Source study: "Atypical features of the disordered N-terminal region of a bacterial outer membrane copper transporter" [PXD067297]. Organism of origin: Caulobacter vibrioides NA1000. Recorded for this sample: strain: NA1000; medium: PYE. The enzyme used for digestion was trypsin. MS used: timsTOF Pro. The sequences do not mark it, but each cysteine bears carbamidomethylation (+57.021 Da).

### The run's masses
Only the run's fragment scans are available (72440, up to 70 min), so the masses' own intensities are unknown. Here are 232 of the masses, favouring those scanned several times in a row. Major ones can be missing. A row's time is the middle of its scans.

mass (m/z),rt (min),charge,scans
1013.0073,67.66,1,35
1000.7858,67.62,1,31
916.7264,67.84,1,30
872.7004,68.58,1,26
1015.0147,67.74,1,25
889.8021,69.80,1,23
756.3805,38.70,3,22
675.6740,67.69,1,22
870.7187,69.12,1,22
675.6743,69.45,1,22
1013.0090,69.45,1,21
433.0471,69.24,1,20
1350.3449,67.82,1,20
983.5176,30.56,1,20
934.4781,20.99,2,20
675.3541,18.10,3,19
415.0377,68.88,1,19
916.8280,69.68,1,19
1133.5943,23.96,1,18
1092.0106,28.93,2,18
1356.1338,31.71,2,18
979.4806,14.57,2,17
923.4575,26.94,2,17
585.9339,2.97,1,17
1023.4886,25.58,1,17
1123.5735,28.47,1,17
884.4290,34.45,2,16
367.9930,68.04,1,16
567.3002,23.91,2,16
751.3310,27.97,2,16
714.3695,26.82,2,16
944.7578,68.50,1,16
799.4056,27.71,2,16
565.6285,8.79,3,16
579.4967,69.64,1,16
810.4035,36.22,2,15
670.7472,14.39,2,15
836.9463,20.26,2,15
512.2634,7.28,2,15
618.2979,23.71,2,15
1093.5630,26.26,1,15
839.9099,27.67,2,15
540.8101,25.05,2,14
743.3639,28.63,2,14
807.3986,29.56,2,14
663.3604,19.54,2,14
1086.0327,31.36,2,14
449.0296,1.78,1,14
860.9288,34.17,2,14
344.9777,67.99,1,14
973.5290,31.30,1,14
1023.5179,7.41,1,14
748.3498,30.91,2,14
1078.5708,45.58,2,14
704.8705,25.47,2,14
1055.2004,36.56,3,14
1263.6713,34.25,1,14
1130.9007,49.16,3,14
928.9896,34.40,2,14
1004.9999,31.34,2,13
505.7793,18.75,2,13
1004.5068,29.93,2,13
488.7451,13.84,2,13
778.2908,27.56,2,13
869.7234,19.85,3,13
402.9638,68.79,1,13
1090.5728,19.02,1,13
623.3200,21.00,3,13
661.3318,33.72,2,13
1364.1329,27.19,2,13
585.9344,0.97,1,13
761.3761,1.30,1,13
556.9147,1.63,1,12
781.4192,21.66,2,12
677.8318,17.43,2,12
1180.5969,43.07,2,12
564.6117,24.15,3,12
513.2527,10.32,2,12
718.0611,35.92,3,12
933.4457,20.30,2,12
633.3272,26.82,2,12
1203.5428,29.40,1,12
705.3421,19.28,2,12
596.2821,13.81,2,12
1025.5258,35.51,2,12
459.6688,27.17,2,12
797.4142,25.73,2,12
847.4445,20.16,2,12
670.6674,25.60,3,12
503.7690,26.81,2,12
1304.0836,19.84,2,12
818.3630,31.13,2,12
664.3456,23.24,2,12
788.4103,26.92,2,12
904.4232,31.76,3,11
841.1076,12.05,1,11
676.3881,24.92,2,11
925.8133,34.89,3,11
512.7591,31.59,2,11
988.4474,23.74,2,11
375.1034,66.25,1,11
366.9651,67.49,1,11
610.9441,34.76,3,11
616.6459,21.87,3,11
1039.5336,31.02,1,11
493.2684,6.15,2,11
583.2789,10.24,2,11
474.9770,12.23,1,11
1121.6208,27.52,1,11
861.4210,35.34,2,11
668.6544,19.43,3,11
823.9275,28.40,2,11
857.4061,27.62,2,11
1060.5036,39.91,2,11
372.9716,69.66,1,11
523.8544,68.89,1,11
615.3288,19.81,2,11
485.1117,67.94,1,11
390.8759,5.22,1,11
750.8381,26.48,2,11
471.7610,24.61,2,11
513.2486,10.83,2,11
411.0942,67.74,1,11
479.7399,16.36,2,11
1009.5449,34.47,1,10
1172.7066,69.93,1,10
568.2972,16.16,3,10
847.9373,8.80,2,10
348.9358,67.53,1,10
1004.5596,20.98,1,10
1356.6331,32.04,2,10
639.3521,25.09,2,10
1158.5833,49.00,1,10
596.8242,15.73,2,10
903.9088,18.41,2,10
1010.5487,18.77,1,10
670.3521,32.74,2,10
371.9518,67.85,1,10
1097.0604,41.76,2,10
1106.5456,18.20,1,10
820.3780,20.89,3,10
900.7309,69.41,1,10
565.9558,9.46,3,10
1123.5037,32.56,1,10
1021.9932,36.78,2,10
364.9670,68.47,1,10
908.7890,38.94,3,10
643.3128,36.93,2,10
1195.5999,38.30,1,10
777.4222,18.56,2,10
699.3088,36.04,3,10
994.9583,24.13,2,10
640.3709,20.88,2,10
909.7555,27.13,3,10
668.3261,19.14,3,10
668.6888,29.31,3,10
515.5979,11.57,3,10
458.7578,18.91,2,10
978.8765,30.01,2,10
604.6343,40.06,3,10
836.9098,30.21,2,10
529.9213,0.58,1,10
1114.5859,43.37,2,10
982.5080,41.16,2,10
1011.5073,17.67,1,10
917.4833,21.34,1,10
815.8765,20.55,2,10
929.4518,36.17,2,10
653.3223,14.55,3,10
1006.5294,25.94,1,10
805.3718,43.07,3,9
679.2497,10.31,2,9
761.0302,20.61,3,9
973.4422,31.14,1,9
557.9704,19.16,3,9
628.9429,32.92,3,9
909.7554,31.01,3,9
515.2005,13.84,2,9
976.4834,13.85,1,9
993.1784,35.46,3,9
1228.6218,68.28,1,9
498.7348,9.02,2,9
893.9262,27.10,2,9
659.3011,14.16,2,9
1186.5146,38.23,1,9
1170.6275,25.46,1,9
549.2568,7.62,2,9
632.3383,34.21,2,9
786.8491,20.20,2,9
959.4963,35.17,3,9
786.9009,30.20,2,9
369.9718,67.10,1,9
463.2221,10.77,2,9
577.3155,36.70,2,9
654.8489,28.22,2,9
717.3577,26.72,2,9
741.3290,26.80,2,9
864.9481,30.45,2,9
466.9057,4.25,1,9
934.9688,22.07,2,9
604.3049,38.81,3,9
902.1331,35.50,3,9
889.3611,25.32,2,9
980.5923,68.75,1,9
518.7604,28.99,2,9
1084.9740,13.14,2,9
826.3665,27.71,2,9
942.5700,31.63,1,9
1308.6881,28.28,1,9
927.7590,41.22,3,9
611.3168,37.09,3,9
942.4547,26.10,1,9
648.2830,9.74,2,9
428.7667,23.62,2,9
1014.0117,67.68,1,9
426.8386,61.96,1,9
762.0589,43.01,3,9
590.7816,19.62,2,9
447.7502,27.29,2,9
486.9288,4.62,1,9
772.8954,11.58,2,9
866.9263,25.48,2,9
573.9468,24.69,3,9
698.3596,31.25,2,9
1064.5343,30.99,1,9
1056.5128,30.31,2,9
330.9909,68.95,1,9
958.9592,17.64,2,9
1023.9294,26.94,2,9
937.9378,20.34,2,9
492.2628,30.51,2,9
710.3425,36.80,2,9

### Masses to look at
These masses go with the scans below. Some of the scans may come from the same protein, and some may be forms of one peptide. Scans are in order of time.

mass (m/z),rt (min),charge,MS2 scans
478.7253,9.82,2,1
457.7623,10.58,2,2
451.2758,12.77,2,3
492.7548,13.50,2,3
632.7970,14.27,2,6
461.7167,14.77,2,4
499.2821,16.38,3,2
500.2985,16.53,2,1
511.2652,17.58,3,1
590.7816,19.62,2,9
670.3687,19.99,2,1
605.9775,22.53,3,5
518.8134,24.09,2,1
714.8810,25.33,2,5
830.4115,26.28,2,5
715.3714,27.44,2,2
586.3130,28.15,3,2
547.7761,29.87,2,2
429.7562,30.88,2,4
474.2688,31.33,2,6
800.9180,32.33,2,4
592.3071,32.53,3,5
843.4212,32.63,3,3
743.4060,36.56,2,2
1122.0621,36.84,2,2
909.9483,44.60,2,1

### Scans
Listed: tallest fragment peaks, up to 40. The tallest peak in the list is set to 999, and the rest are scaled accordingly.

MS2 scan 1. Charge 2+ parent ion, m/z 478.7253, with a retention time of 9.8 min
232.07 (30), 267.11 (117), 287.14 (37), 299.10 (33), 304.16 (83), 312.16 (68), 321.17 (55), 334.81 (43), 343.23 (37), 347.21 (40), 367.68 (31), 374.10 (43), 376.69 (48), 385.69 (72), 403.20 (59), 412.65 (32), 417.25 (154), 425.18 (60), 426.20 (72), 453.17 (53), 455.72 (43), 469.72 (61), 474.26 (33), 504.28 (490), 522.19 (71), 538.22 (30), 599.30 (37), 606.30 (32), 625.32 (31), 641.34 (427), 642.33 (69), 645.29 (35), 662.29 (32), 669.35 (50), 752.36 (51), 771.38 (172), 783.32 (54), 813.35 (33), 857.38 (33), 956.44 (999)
Interpreted peaks: 304.16 is y2+ +ER, 417.25 is y3+ +L, 504.28 is y4+ +S, 641.34 is y5+ +H, 321.17 is y5++, 385.69 is y6++ +E, 453.17 is b4+, 312.16 is y5-H2O++, 752.36 is y6-H2O+, 376.69 is y6-H2O++, 522.19 is b5-H2O+, 425.18 is a4+, 469.72 is precursor-H2O++, 956.44 is precursor+, 267.11 is internal EH
Top candidate: DAEHSLER
P(correct): 99%

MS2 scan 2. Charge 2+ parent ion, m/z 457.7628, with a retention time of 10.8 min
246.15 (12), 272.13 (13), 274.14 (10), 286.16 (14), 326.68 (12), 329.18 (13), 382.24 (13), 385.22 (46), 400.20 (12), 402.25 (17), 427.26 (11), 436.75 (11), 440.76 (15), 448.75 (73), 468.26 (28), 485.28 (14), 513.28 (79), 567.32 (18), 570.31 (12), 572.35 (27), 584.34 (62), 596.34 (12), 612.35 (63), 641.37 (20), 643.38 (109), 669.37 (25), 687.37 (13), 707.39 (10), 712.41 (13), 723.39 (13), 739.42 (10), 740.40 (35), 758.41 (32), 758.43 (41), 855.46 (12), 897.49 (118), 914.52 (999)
Interpreted peaks: 246.15 is y2+ +AR, 402.25 is y4+ +VG, 572.35 is y6+ +GL, 643.38 is y7+ +A, 758.41 is y8+ +D, 272.13 is b2+ +RD, 400.20 is b4+ +AG, 513.28 is b5+ +L, 612.35 is b6+ +V, 669.37 is b7+ +G, 740.40 is b8+ +A, 286.16 is y3-NH3+, 385.22 is y4-NH3+, 326.68 is b7-NH3++, 485.28 is a5+, 641.37 is a7+, 712.41 is a8+, 448.75 is precursor-H2O++, 914.52 is precursor+
Top candidate: RDAGLVGAR
P(correct): 99%

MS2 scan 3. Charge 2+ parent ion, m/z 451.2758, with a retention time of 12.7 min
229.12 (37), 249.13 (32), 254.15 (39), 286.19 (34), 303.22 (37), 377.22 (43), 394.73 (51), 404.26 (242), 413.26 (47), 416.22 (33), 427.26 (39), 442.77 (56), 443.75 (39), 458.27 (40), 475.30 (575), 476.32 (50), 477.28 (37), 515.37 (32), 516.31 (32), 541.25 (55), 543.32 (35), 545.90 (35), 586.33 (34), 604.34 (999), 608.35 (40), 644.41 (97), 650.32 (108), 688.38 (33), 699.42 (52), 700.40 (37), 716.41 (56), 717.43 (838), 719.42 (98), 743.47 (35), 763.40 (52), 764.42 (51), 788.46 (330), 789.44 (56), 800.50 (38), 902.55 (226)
Interpreted peaks: 303.22 is y2+ +KR, 404.26 is y3+ +T, 475.30 is y4+ +A, 604.34 is y5+ +E, 717.43 is y6+ +I, 788.46 is y7+ +A, 394.73 is y7++, 427.26 is b4+, 286.19 is y2-NH3+, 458.27 is y4-NH3+, 586.33 is y5-H2O+, 699.42 is y6-H2O+, 700.40 is y6-NH3+
Top candidate: LAIEATKR
P(correct): 99%

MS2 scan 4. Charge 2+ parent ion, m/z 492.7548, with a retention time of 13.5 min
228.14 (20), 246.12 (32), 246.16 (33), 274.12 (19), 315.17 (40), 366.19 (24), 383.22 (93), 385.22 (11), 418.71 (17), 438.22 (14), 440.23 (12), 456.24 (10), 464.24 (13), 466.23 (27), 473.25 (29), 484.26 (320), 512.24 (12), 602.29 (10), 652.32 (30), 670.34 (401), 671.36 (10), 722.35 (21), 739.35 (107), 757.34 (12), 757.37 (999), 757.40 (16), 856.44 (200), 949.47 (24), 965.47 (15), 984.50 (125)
Interpreted peaks: 246.16 is y2+ +AR, 383.22 is y3+ +H, 484.26 is y4+ +T, 670.34 is y5+ +W, 757.37 is y6+ +S, 856.44 is y7+ +V, 464.24 is y8++ +A, 315.17 is b4+, 602.29 is b6+ +WT, 739.35 is b7+ +H, 366.19 is y3-NH3+, 984.50 is precursor+, 246.12 is internal SW-CO, 274.12 is internal SW
Top candidate: GAVSWTHAR
P(correct): 99%

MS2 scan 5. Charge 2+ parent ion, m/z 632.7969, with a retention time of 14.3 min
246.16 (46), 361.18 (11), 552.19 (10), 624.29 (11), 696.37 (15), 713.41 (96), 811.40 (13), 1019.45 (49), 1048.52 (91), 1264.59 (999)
Interpreted peaks: 246.16 is y2+ +AR, 361.18 is y3+ +D, 713.41 is y6+ +PVR, 1048.52 is y9+ +GYD, 552.19 is b5+, 1019.45 is b9+, 696.37 is y6-NH3+, 811.40 is y7-NH3+, 624.29 is precursor-NH3++, 1264.59 is precursor+
Top candidate: TDGYDPVRDAR
P(correct): 90%

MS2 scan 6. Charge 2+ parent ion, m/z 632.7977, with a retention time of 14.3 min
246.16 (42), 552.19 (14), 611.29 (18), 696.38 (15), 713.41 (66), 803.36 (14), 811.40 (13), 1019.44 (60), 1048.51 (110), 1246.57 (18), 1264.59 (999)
Same precursor as scan 5 and at about the same time. Shared peaks include scan 5's b5+, b9+, y2+, y6+ and y9+.
Interpreted peaks: 246.16 is y2+ +AR, 713.41 is y6+, 1048.51 is y9+ +GYD, 552.19 is b5+, 1019.44 is b9+, 696.38 is y6-NH3+, 811.40 is y7-NH3+, 1264.59 is precursor+
Top candidate: TDGYDPVRDAR
P(correct): 90%

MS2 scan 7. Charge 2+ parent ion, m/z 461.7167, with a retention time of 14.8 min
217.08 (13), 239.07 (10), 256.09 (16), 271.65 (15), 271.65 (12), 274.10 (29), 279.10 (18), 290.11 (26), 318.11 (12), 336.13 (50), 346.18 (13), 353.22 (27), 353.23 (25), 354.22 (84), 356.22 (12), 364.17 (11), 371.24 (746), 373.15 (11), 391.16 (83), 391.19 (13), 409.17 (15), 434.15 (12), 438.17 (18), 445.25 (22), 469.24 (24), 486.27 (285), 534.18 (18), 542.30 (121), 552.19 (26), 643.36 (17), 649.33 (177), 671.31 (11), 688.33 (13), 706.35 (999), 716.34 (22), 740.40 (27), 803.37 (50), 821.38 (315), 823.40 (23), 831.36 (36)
Relative to scan 5, this peptide measures about 342.16 Da lighter. The peaks in common include that scan's b5+. Moved by the same mass: scan 5's y6+ to 371.24 (y3+ here), y9+ to 706.35 (y6+ here).
Interpreted peaks: 371.24 is y3+ +PVR, 486.27 is y4+ +D, 649.33 is y5+ +Y, 706.35 is y6+ +G, 821.38 is y7+ +D, 217.08 is b2+ +TD, 274.10 is b3+ +G, 552.19 is b5+ +YD, 353.23 is y3-H2O+, 354.22 is y3-NH3+, 469.24 is y4-NH3+, 688.33 is y6-H2O+, 803.37 is y7-H2O+, 256.09 is b3-H2O+, 534.18 is b5-H2O+, 279.10 is internal YD
Top candidate: TDGYDPVR
P(correct): 99%

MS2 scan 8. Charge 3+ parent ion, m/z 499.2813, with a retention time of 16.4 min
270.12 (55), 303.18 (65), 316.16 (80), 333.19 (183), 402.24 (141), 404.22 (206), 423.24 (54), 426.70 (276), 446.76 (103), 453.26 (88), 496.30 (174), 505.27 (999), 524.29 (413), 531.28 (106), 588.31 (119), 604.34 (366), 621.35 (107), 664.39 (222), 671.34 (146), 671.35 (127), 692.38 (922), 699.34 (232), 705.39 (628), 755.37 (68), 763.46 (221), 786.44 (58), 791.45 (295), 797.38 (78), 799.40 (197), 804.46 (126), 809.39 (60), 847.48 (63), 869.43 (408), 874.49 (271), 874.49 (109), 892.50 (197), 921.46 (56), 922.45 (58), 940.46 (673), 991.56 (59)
Interpreted peaks: 333.19 is y3+ +GTR, 404.22 is y4+ +A, 505.27 is y5+ +T, 604.34 is y6+ +V, 705.39 is y7+ +T, 804.46 is y8+ +V, 453.26 is b4+, 524.29 is b5+ +A, 621.35 is b6+ +P, 692.38 is b7+ +A, 791.45 is b8+ +V, 892.50 is b9+ +T, 446.76 is b9++, 991.56 is b10+ +V, 316.16 is y3-NH3+, 786.44 is y8-H2O+, 874.49 is b9-H2O+, 496.30 is a5+, 664.39 is a7+, 763.46 is a8+
Top candidate: RPAQAPAVTVTAGTR
P(correct): 99%

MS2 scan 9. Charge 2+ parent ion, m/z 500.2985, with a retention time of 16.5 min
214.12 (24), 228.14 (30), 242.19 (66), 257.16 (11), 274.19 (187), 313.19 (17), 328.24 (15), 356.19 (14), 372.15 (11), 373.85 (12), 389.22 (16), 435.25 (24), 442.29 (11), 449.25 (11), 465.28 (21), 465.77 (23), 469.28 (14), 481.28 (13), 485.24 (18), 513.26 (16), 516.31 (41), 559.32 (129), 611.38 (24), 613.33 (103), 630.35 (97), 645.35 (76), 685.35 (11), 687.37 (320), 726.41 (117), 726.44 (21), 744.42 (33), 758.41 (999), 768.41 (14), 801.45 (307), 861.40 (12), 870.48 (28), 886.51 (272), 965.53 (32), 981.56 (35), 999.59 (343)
Interpreted peaks: 274.19 is y2+ +VR, 389.22 is y3+ +D, 559.32 is y5+ +GL, 630.35 is y6+ +A, 687.37 is y7+ +G, 758.41 is y8+ +A, 886.51 is y9+ +K, 242.19 is b2+ +LK, 611.38 is b7+, 726.41 is b8+ +D, 257.16 is y2-NH3+, 613.33 is y6-NH3+, 435.25 is y9-NH3++, 481.28 is b6-NH3+, 999.59 is precursor+
Top candidate: LKAGAGLDVR
P(correct): 99%
Likely also present: AKGVELEVR, charge 2, m/z 500.79; its peaks: 516.31 is y4+, 645.35 is y5+, 744.42 is y6+, 801.45 is y7+

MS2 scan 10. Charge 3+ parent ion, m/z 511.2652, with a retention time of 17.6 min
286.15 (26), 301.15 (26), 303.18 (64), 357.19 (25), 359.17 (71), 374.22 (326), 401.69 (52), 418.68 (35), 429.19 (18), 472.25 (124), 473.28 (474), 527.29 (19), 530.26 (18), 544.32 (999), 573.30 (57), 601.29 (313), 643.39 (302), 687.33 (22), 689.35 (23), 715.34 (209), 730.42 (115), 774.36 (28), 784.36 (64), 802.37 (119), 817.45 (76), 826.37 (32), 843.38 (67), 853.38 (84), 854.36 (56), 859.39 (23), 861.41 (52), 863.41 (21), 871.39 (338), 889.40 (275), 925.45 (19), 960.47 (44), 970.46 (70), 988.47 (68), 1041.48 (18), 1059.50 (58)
Interpreted peaks: 303.18 is y3+ +AGR, 374.22 is y4+ +A, 473.28 is y5+ +V, 544.32 is y6+ +A, 643.39 is y7+ +V, 730.42 is y8+ +S, 817.45 is y9+ +S, 359.17 is b3+ +RSD, 472.25 is b4+ +L, 601.29 is b5+ +E, 301.15 is b5++, 715.34 is b6+ +N, 802.37 is b7+ +S, 401.69 is b7++, 889.40 is b8+ +S, 988.47 is b9+ +V, 1059.50 is b10+ +A, 530.26 is b10++, 286.15 is y3-NH3+, 357.19 is y4-NH3+, 527.29 is y6-NH3+, 784.36 is b7-H2O+, 871.39 is b8-H2O+, 970.46 is b9-H2O+, 1041.48 is b10-H2O+, 573.30 is a5+, 960.47 is a9+
Top candidate: RSDLENSSVAVAAGR
P(correct): 99%

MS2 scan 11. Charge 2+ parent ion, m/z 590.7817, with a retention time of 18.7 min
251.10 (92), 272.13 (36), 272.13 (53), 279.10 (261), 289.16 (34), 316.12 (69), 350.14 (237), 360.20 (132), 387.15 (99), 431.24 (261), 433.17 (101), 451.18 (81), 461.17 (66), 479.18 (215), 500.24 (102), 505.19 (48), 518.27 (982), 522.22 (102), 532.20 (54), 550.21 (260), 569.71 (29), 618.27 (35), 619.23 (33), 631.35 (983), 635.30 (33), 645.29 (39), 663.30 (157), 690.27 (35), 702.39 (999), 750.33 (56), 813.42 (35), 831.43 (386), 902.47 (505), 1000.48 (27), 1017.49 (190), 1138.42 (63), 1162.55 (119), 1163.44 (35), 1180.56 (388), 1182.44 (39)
Interpreted peaks: 289.16 is y2+ +NR, 360.20 is y3+ +A, 431.24 is y4+ +A, 518.27 is y5+ +S, 631.35 is y6+ +L, 702.39 is y7+ +A, 831.43 is y8+ +E, 902.47 is y9+ +A, 1017.49 is y10+ +D, 279.10 is b2+ +YD, 350.14 is b3+ +A, 479.18 is b4+ +E, 550.21 is b5+ +A, 663.30 is b6+ +L, 750.33 is b7+ +S, 272.13 is y2-NH3+, 813.42 is y8-H2O+, 1000.48 is y10-NH3+, 461.17 is b4-H2O+, 532.20 is b5-H2O+, 645.29 is b6-H2O+, 251.10 is a2+, 451.18 is a4+, 522.22 is a5+, 635.30 is a6+, 1180.56 is precursor+, 316.12 is internal DAE, 387.15 is internal DAEA
Top candidate: YDAEALSAANR
P(correct): 99%

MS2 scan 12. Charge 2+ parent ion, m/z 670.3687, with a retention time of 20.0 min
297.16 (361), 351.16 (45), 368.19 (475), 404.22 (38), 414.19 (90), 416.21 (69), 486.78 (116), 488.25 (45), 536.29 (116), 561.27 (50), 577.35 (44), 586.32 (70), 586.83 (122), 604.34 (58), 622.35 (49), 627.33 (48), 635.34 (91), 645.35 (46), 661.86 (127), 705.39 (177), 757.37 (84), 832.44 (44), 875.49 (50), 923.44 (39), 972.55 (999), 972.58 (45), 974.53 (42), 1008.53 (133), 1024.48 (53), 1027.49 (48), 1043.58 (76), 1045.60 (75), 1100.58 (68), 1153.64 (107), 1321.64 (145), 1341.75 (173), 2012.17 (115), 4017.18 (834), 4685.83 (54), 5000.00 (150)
Against scan 8, the neutral mass is about 156.10 Da lighter. The peaks in common include that scan's y4+, y6+ and y7+. Moved by the same mass: scan 8's b4+ to 297.16 (b3+ here), b5+ to 368.19 (b4+ here), b7+ to 536.29 (b6+ here), b8+ to 635.34 (b7+ here).
Interpreted peaks: 404.22 is y4+, 604.34 is y6+ +VT, 705.39 is y7+ +T, 875.49 is y9+ +AV, 972.55 is y10+ +P, 486.78 is y10++, 1043.58 is y11+ +A, 586.32 is y12++ +Q, 297.16 is b3+ +PAQ, 368.19 is b4+ +A, 536.29 is b6+ +PA, 635.34 is b7+ +V, 488.25 is y5-NH3+, 1153.64 is y12-H2O+, 351.16 is b4-NH3+, 661.86 is precursor-NH3++
Top candidate: PAQAPAVTVTAGTR
P(correct): 99%

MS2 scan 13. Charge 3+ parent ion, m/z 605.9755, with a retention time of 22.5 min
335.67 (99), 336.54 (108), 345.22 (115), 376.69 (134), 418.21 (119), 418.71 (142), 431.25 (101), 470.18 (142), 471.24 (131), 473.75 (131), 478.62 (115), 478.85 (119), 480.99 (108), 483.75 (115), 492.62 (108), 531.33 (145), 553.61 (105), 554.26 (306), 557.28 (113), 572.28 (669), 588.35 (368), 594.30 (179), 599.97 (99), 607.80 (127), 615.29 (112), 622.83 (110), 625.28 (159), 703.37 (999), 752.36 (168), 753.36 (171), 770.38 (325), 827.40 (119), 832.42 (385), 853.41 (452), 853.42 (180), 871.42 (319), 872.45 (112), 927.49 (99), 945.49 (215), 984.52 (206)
Interpreted peaks: 345.22 is y3+ +AVR, 531.33 is y5+ +SV, 588.35 is y6+ +G, 703.37 is y7+ +D, 832.42 is y8+ +E, 945.49 is y9+ +L, 622.83 is y12++ +PTT, 471.24 is b5+, 572.28 is b6+ +T, 770.38 is b8+ +PT, 871.42 is b9+ +T, 984.52 is b10+ +L, 557.28 is b11++ +E, 927.49 is y9-H2O+, 554.26 is b6-H2O+, 752.36 is b8-H2O+, 753.36 is b8-NH3+, 376.69 is b8-H2O++, 853.42 is b9-H2O+, 483.75 is b10-H2O++, 599.97 is precursor-H2O+++
Top candidate: RGAADTPTTLEDGSVAVR
P(correct): 99%

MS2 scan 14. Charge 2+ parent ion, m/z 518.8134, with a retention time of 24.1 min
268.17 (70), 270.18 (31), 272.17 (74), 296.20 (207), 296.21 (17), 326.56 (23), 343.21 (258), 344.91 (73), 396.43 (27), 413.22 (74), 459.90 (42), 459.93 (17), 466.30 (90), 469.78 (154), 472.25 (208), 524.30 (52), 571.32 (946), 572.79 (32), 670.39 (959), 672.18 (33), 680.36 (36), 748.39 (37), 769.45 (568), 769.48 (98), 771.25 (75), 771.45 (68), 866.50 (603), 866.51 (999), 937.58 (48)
Interpreted peaks: 272.17 is y2+ +PR, 343.21 is y3+ +A, 472.25 is y4+ +E, 571.32 is y5+ +V, 670.39 is y6+ +V, 769.45 is y7+ +V, 866.51 is y8+ +P, 268.17 is b3+ +VAP, 466.30 is b5+ +VV
Top candidate: VAPVVVEAPR
P(correct): 99%

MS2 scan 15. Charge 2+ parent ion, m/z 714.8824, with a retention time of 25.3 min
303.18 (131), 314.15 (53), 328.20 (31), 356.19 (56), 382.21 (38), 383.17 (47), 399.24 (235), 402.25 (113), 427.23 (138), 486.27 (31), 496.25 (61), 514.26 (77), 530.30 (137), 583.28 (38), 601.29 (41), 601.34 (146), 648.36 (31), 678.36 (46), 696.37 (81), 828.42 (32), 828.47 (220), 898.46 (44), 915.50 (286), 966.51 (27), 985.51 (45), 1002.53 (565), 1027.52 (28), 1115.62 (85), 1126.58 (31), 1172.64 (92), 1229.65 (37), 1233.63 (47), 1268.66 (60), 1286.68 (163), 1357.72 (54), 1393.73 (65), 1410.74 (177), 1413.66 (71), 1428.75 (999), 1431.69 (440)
Interpreted peaks: 303.18 is y3+ +GAR, 402.25 is y4+ +V, 530.30 is y5+ +Q, 601.34 is y6+ +A, 828.47 is y8+ +LN, 915.50 is y9+ +S, 1002.53 is y10+ +S, 1115.62 is y11+ +L, 1172.64 is y12+ +G, 1229.65 is y13+ +G, 1286.68 is y14+ +G, 1357.72 is y15+ +A, 314.15 is b5+, 427.23 is b6+ +L, 514.26 is b7+ +S, 601.29 is b8+ +S, 828.42 is b10+ +LN, 1027.52 is b12+ +AQ, 1126.58 is b13+ +V, 985.51 is y10-NH3+, 1268.66 is y14-H2O+, 496.25 is b7-H2O+, 583.28 is b8-H2O+, 696.37 is b9-H2O+, 399.24 is a6+, 486.27 is a7+, 1428.75 is precursor+, 356.19 is internal AQVG
Top candidate: AAGGGLSSLNAQVGAR
P(correct): 99%

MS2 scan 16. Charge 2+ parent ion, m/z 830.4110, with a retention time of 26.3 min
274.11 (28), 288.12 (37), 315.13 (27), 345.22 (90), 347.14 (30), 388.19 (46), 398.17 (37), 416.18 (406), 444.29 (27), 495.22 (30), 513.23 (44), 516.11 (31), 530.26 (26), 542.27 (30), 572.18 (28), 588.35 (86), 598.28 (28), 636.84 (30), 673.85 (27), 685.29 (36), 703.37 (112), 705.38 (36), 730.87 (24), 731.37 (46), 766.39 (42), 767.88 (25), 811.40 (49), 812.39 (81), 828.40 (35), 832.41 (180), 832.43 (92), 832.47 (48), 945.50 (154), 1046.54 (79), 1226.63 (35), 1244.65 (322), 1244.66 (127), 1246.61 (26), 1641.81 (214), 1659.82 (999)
Against scan 13, the neutral mass is about 156.10 Da lighter. Shared peaks include scan 13's y3+, y6+, y7+, y8+ and y9+. Shifted by that mass: that scan's b6+ to 416.18 (b5+ here), b10+ to 828.40 (b9+ here).
Interpreted peaks: 345.22 is y3+ +AVR, 444.29 is y4+ +V, 588.35 is y6+ +GS, 703.37 is y7+ +D, 832.41 is y8+ +E, 945.50 is y9+ +L, 1046.54 is y10+ +T, 1244.65 is y12+ +PT, 730.87 is y14++ +DT, 766.39 is y15++ +A, 315.13 is b4+, 416.18 is b5+ +T, 513.23 is b6+ +P, 828.40 is b9+ +TTL, 1226.63 is y12-H2O+, 398.17 is b5-H2O+, 495.22 is b6-H2O+, 1659.82 is precursor+
Top candidate: GAADTPTTLEDGSVAVR
P(correct): 99%

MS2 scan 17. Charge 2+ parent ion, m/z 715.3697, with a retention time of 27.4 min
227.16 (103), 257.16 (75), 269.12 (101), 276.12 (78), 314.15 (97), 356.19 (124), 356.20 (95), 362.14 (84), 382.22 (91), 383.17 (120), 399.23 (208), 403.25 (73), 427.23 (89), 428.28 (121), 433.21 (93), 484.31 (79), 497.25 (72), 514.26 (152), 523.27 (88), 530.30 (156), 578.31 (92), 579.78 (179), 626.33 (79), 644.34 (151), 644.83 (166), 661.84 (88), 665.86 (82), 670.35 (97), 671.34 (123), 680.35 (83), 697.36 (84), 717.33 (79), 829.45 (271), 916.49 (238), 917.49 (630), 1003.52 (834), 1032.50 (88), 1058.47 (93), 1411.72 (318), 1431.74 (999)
Compared with scan 15, this peptide measures about 0.97 Da heavier. The peaks in common include scan 15's b5+, b6+, b7+ and y5+. Shifted by that mass: scan 15's y8+ to 829.45, y9+ to 916.49, y10+ to 1003.52.
Interpreted peaks: 530.30 is y5+, 829.45 is y8+ +LN[+0.9840]A, 916.49 is y9+ +S, 1003.52 is y10+ +S, 644.34 is y14++, 314.15 is b5+, 427.23 is b6+ +L, 514.26 is b7+ +S, 578.31 is y12-H2O++, 671.34 is y15-NH3++, 399.23 is a6+
Top candidate: AAGGGLSSLN[+0.9840]AQVGAR
P(correct): 70%
Lower-ranked matches: AAGGGLSSLNAQ[+0.9840]VGAR (confidence 5%); anything else (confidence 25%)
Localization is not certain.

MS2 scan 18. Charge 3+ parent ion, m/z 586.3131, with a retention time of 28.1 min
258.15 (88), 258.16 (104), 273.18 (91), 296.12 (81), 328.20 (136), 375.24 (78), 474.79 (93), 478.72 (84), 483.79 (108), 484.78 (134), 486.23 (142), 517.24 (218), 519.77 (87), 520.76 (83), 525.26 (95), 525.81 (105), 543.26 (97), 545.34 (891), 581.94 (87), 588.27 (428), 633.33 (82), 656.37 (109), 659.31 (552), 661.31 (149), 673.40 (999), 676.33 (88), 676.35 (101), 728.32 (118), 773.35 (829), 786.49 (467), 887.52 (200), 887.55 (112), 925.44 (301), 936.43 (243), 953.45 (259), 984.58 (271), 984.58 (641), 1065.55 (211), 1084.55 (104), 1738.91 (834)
Interpreted peaks: 375.24 is y3+ +SLR, 545.34 is y5+ +GL, 273.18 is y5++, 673.40 is y6+ +Q, 786.49 is y7+ +I, 887.52 is y8+ +T, 984.58 is y9+ +P, 258.16 is b2+ +RT, 517.24 is b5+ +GSD, 588.27 is b6+ +A, 659.31 is b7+ +A, 773.35 is b8+ +N, 486.23 is b10++ +PT, 1084.55 is b11+ +I, 656.37 is y6-NH3+, 328.20 is y6-H2O++, 483.79 is y9-H2O++, 953.45 is b10-H2O+, 258.15 is internal GLS
Top candidate: RTGSDAANPTIQGLSLR
P(correct): 99%

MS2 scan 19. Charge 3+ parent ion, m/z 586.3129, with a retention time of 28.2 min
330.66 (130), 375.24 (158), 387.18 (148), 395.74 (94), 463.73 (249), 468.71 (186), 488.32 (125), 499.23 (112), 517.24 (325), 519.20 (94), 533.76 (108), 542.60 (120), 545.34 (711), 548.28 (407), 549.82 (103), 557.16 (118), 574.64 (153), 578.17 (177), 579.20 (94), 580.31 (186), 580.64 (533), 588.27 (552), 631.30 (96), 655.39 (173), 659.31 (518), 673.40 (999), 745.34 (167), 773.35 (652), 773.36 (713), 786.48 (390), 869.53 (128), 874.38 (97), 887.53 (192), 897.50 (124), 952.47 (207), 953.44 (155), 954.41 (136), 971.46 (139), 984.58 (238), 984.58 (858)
Same precursor as scan 18 and at about the same time. Recurring here: scan 18's b7+, b8+, y3+, y5+, y6+, y7+, y8+ and y9+.
Interpreted peaks: 375.24 is y3+ +SLR, 488.32 is y4+ +L, 545.34 is y5+ +G, 673.40 is y6+ +Q, 786.48 is y7+ +I, 887.53 is y8+ +T, 984.58 is y9+ +P, 549.82 is y10++ +N, 517.24 is b5+, 588.27 is b6+ +A, 659.31 is b7+ +A, 773.36 is b8+ +N, 387.18 is b8++, 971.46 is b10+ +PT, 655.39 is y6-H2O+, 869.53 is y8-H2O+, 499.23 is b5-H2O+, 953.44 is b10-H2O+, 533.76 is b11-H2O++, 580.31 is precursor-H2O+++, 580.64 is precursor-NH3+++
Top candidate: RTGSDAANPTIQGLSLR
P(correct): 99%

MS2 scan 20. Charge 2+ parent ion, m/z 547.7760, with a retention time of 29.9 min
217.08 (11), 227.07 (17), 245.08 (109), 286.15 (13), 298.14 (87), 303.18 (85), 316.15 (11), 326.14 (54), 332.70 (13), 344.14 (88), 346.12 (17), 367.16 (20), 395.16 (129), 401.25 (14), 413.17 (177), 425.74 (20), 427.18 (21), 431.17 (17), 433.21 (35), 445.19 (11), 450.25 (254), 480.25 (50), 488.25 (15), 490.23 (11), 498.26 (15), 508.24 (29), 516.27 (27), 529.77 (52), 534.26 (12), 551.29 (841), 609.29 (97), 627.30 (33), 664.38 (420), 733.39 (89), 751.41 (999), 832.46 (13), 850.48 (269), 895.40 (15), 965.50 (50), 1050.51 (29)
Interpreted peaks: 303.18 is y3+ +GAR, 450.25 is y4+ +F, 551.29 is y5+ +T, 664.38 is y6+ +L, 332.70 is y6++, 751.41 is y7+ +S, 850.48 is y8+ +V, 425.74 is y8++, 965.50 is y9+ +D, 245.08 is b2+ +ED, 344.14 is b3+ +V, 534.26 is y5-NH3+, 733.39 is y7-H2O+, 832.46 is y8-H2O+, 227.07 is b2-H2O+, 326.14 is b3-H2O+, 413.17 is b4-H2O+, 627.30 is b6-H2O+, 217.08 is a2+, 316.15 is a3+
Top candidate: EDVSLTFGAR
P(correct): 99%

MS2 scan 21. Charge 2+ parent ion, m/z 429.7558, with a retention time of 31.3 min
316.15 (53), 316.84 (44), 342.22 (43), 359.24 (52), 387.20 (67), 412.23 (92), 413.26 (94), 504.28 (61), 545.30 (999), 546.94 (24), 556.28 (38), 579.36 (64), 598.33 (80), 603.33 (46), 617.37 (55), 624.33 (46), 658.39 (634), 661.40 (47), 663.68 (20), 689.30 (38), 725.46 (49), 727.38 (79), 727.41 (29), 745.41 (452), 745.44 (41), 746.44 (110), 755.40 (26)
Interpreted peaks: 359.24 is y3+ +ALR, 545.30 is y5+ +DA, 658.39 is y6+ +L, 745.41 is y7+ +S, 342.22 is y3-NH3+, 727.41 is y7-H2O+
Top candidate: LSLDAALR
P(correct): 95%

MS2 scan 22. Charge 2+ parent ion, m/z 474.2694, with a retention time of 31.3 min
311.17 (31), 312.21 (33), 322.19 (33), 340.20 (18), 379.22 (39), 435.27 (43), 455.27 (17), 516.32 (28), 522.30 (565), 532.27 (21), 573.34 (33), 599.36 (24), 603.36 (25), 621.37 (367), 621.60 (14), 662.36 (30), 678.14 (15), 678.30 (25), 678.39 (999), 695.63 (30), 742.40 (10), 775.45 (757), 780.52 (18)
Interpreted peaks: 322.19 is y2+ +FR, 435.27 is y3+ +L, 522.30 is y4+ +S, 621.37 is y5+ +V, 678.39 is y6+ +G, 775.45 is y7+ +P, 603.36 is y5-H2O+, 379.22 is y7-H2O++
Top candidate: ATPGVSLFR
P(correct): 99%

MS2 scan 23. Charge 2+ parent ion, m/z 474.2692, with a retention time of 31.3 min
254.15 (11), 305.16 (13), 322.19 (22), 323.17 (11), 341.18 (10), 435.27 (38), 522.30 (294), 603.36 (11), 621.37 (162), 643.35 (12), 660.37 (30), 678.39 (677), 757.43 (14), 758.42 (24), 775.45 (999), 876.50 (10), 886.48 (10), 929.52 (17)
Same precursor as scan 22 and at about the same time. The peaks in common include that scan's y2+, y3+, y4+, y5+, y6+ and y7+.
Interpreted peaks: 322.19 is y2+ +FR, 435.27 is y3+ +L, 522.30 is y4+ +S, 621.37 is y5+ +V, 678.39 is y6+ +G, 775.45 is y7+ +P, 876.50 is y8+ +T, 305.16 is y2-NH3+, 603.36 is y5-H2O+, 757.43 is y7-H2O+, 758.42 is y7-NH3+, 254.15 is internal PGV, 341.18 is internal PGVS
Top candidate: ATPGVSLFR
P(correct): 99%

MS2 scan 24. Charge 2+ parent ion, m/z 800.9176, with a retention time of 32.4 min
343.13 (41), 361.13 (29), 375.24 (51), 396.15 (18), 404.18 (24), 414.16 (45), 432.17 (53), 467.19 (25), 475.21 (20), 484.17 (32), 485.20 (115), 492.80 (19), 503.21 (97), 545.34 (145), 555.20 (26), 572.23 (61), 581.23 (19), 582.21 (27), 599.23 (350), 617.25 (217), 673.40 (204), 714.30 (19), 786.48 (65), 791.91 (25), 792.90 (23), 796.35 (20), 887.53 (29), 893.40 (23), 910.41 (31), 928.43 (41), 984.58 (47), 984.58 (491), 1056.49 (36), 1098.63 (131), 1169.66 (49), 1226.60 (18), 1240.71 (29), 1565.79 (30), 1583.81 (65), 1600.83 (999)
Compared with scan 19, this peptide measures about 156.10 Da lighter. Shared peaks include that scan's y3+, y5+, y6+, y7+, y8+ and y9+. Shifted by that mass: scan 19's b5+ to 361.13 (b4+ here), b6+ to 432.17 (b5+ here), b7+ to 503.21 (b6+ here), b8+ to 617.25 (b7+ here).
Interpreted peaks: 375.24 is y3+ +SLR, 545.34 is y5+ +GL, 673.40 is y6+ +Q, 786.48 is y7+ +I, 887.53 is y8+ +T, 984.58 is y9+ +P, 492.80 is y9++, 1098.63 is y10+ +N, 1169.66 is y11+ +A, 1240.71 is y12+ +A, 361.13 is b4+, 432.17 is b5+ +A, 503.21 is b6+ +A, 617.25 is b7+ +N, 714.30 is b8+ +P, 928.43 is b10+ +TI, 1056.49 is b11+ +Q, 1226.60 is b13+ +GL, 343.13 is b4-H2O+, 414.16 is b5-H2O+, 485.20 is b6-H2O+, 910.41 is b10-H2O+, 475.21 is a6+, 791.91 is precursor-H2O++, 1600.83 is precursor+
Top candidate: TGSDAANPTIQGLSLR
P(correct): 99%

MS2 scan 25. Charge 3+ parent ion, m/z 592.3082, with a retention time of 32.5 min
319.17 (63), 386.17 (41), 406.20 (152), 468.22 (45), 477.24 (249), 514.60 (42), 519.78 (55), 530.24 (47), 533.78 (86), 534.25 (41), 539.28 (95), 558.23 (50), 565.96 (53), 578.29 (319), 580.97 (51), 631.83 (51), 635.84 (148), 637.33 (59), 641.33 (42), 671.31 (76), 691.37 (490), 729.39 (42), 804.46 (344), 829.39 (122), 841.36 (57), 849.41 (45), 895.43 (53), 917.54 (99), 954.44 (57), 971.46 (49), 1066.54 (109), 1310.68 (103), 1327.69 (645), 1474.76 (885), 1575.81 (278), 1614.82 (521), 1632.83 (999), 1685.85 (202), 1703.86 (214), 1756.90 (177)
Interpreted peaks: 319.17 is y3+ +GSR, 406.20 is y4+ +S, 477.24 is y5+ +A, 578.29 is y6+ +T, 691.37 is y7+ +L, 804.46 is y8+ +L, 917.54 is y9+ +L, 635.84 is y12++ +TDH, 1327.69 is y13+ +G, 1474.76 is y14+ +F, 1575.81 is y15+ +T, 1632.83 is y16+ +G, 1703.86 is y17+ +A, 971.46 is b10+, 1310.68 is y13-NH3+, 1614.82 is y16-H2O+, 1685.85 is y17-H2O+, 1066.54 is b11-H2O+
Top candidate: AAGTFGTDHLLLTASGSR
P(correct): 99%

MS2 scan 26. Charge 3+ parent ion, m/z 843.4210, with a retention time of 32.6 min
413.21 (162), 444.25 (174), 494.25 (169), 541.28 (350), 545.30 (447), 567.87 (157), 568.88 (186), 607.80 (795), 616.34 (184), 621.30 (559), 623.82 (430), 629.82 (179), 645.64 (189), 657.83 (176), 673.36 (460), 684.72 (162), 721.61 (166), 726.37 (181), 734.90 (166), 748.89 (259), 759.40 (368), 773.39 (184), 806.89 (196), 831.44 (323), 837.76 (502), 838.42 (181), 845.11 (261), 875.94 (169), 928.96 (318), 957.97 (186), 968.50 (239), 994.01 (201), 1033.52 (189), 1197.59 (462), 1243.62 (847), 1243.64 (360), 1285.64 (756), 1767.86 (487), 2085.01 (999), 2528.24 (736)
Interpreted peaks: 444.25 is y4+, 545.30 is y5+ +T, 616.34 is y6+ +A, 673.36 is y7+ +G, 831.44 is y9+ +AS, 1243.62 is y13+, 657.83 is y14++ +A, 607.80 is b12++, 1285.64 is b13+ +A, 2085.01 is b22+, 1767.86 is y19-H2O+, 968.50 is b10-H2O+, 541.28 is b11-H2O++, 1197.59 is b12-NH3+, 875.94 is b18-H2O++, 837.76 is precursor-NH3+++, 2528.24 is precursor+
Top candidate: ERDALTGAATLDAPISDASGATPTAR
P(correct): 90%

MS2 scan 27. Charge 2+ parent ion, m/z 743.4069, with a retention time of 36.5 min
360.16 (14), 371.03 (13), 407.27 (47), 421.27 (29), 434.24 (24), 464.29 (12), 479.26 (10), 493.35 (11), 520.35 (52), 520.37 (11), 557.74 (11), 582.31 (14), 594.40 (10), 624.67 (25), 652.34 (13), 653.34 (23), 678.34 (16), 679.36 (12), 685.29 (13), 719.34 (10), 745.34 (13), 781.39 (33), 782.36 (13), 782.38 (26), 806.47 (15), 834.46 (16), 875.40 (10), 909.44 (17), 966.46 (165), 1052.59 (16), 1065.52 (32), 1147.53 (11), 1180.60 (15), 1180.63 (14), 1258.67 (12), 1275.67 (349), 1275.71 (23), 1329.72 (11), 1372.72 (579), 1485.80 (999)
Interpreted peaks: 434.24 is y4+, 652.34 is y6+ +AF, 781.39 is y7+ +E, 909.44 is y8+ +Q, 966.46 is y9+ +G, 1065.52 is y10+ +V, 1275.67 is y12+ +PL, 1372.72 is y13+ +P, 421.27 is b4+, 520.35 is b5+ +V, 834.46 is b8+ +GQE, 1052.59 is b10+ +AF, 678.34 is y13-NH3++, 806.47 is a8+, 1485.80 is precursor+, 464.29 is internal PPLVG
Top candidate: LPPLVGQEAFSTAR
P(correct): 99%

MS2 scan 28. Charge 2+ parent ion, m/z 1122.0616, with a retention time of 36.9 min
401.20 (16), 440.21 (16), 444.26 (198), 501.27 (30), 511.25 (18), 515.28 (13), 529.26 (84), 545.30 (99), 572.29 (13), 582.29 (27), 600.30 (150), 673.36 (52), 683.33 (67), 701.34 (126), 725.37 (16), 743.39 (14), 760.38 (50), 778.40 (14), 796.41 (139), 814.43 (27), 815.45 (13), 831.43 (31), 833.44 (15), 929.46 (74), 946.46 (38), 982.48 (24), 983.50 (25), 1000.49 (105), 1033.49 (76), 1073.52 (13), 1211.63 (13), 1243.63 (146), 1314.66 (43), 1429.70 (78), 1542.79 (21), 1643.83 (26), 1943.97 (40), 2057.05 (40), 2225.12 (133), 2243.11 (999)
Relative to scan 26, the neutral mass is about 285.13 Da lighter. Recurring here: that scan's y4+, y5+, y7+, y9+ and y13+. Moved by the same mass: that scan's b13+ to 1000.49 (b11+ here).
Interpreted peaks: 444.26 is y4+, 545.30 is y5+ +T, 673.36 is y7+ +GA, 760.38 is y8+ +S, 831.43 is y9+ +A, 946.46 is y10+ +D, 1033.49 is y11+ +S, 1243.63 is y13+ +PI, 1314.66 is y14+ +A, 1429.70 is y15+ +D, 1542.79 is y16+ +L, 1643.83 is y17+ +T, 1943.97 is y21+, 2057.05 is y22+ +L, 401.20 is b4+, 529.26 is b6+ +GA, 600.30 is b7+ +A, 701.34 is b8+ +T, 814.43 is b9+ +L, 929.46 is b10+ +D, 1000.49 is b11+ +A, 440.21 is b5-H2O+, 511.25 is b6-H2O+, 582.29 is b7-H2O+, 683.33 is b8-H2O+, 796.41 is b9-H2O+, 982.48 is b11-H2O+, 2243.11 is precursor+
Top candidate: DALTGAATLDAPISDASGATPTAR
P(correct): 99%

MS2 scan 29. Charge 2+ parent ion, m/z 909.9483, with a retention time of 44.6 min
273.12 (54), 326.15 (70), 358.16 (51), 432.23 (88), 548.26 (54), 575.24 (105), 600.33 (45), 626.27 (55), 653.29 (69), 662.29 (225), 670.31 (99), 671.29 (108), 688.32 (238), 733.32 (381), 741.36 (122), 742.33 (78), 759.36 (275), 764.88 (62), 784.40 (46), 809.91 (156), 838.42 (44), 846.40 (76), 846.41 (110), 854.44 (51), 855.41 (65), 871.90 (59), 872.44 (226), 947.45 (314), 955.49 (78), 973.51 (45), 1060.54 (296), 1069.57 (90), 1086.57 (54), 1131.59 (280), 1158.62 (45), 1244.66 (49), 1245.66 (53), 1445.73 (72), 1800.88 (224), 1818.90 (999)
Interpreted peaks: 432.23 is y3+ +AWR, 662.29 is y5+ +DD, 733.32 is y6+ +A, 846.41 is y7+ +L, 947.45 is y8+ +T, 1060.54 is y9+ +L, 1131.59 is y10+ +A, 1244.66 is y11+ +L, 1445.73 is y14+ +GGS, 273.12 is b3+ +SNA, 575.24 is b7+, 688.32 is b8+ +L, 759.36 is b9+ +A, 872.44 is b10+ +L, 973.51 is b11+ +T, 1086.57 is b12+ +L, 764.88 is y15-H2O++, 670.31 is b8-H2O+, 671.29 is b8-NH3+, 741.36 is b9-H2O+, 742.33 is b9-NH3+, 854.44 is b10-H2O+, 855.41 is b10-NH3+, 955.49 is b11-H2O+, 1069.57 is b12-NH3+, 1818.90 is precursor+, 1245.66 is y11+ isotope
Top candidate: SNATGGSLALTLADDAWR
P(correct): 99%

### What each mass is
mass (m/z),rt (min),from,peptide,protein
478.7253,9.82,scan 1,DAEHSLER,glyA
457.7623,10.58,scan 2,RDAGLVGAR,Iron-regulated outer membrane virulence protein (A0A0H3C8V7)
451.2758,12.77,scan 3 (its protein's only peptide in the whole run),LAIEATKR,Enoyl-CoA hydratase/isomerase (A0A0H3CBM9) (rests on one peptide)
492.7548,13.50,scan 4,GAVSWTHAR,Iron-regulated outer membrane virulence protein (A0A0H3C8V7)
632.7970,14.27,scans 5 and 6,TDGYDPVRDAR,Iron-regulated outer membrane virulence protein (A0A0H3C8V7)
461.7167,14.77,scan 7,TDGYDPVR,Iron-regulated outer membrane virulence protein (A0A0H3C8V7)
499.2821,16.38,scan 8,RPAQAPAVTVTAGTR,Iron-regulated outer membrane virulence protein (A0A0H3C8V7)
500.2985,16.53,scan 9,LKAGAGLDVR,Iron-regulated outer membrane virulence protein (A0A0H3C8V7)
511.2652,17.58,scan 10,RSDLENSSVAVAAGR,Iron-regulated outer membrane virulence protein (A0A0H3C8V7)
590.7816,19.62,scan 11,YDAEALSAANR,Iron-regulated outer membrane virulence protein (A0A0H3C8V7)
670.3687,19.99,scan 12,PAQAPAVTVTAGTR,Iron-regulated outer membrane virulence protein (A0A0H3C8V7)
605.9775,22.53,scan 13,RGAADTPTTLEDGSVAVR,Iron-regulated outer membrane virulence protein (A0A0H3C8V7)
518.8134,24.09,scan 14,VAPVVVEAPR,Iron-regulated outer membrane virulence protein (A0A0H3C8V7)
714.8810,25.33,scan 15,AAGGGLSSLNAQVGAR,Iron-regulated outer membrane virulence protein (A0A0H3C8V7)
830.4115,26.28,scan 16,GAADTPTTLEDGSVAVR,Iron-regulated outer membrane virulence protein (A0A0H3C8V7)
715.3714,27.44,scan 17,AAGGGLSSLN[+0.9840]AQVGAR (uncertain),"Iron-regulated outer membrane virulence protein (A0A0H3C8V7), if the peptide is right"
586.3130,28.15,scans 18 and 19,RTGSDAANPTIQGLSLR,Iron-regulated outer membrane virulence protein (A0A0H3C8V7)
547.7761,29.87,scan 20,EDVSLTFGAR,Iron-regulated outer membrane virulence protein (A0A0H3C8V7)
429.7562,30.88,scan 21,LSLDAALR,Iron-regulated outer membrane virulence protein (A0A0H3C8V7)
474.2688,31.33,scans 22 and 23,ATPGVSLFR,Iron-regulated outer membrane virulence protein (A0A0H3C8V7)
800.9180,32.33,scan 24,TGSDAANPTIQGLSLR,Iron-regulated outer membrane virulence protein (A0A0H3C8V7)
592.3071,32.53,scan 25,AAGTFGTDHLLLTASGSR,Iron-regulated outer membrane virulence protein (A0A0H3C8V7)
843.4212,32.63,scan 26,ERDALTGAATLDAPISDASGATPTAR,Iron-regulated outer membrane virulence protein (A0A0H3C8V7)
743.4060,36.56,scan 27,LPPLVGQEAFSTAR,Iron-regulated outer membrane virulence protein (A0A0H3C8V7)
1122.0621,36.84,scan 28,DALTGAATLDAPISDASGATPTAR,Iron-regulated outer membrane virulence protein (A0A0H3C8V7)
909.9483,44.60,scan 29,SNATGGSLALTLADDAWR,Iron-regulated outer membrane virulence protein (A0A0H3C8V7)

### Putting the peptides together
- Scans 2, 4, 5, 6, 7, 8, 9, 10, 11, 12, 13, 14, 15, 16, 18, 19, 20, 21, 22, 23, 24, 25, 26, 27, 28 and 29: 23 peptides of Iron-regulated outer membrane virulence protein (CCNA_01196, A0A0H3C8V7). These scans cover residues 10-44, 51-76, 142-157, 162-208, 229-255, 262-276, 356-365, 378-403, 536-544, 558-572, 579-586 and 601-610 of its 659 residues. Scan 17 may belong here too.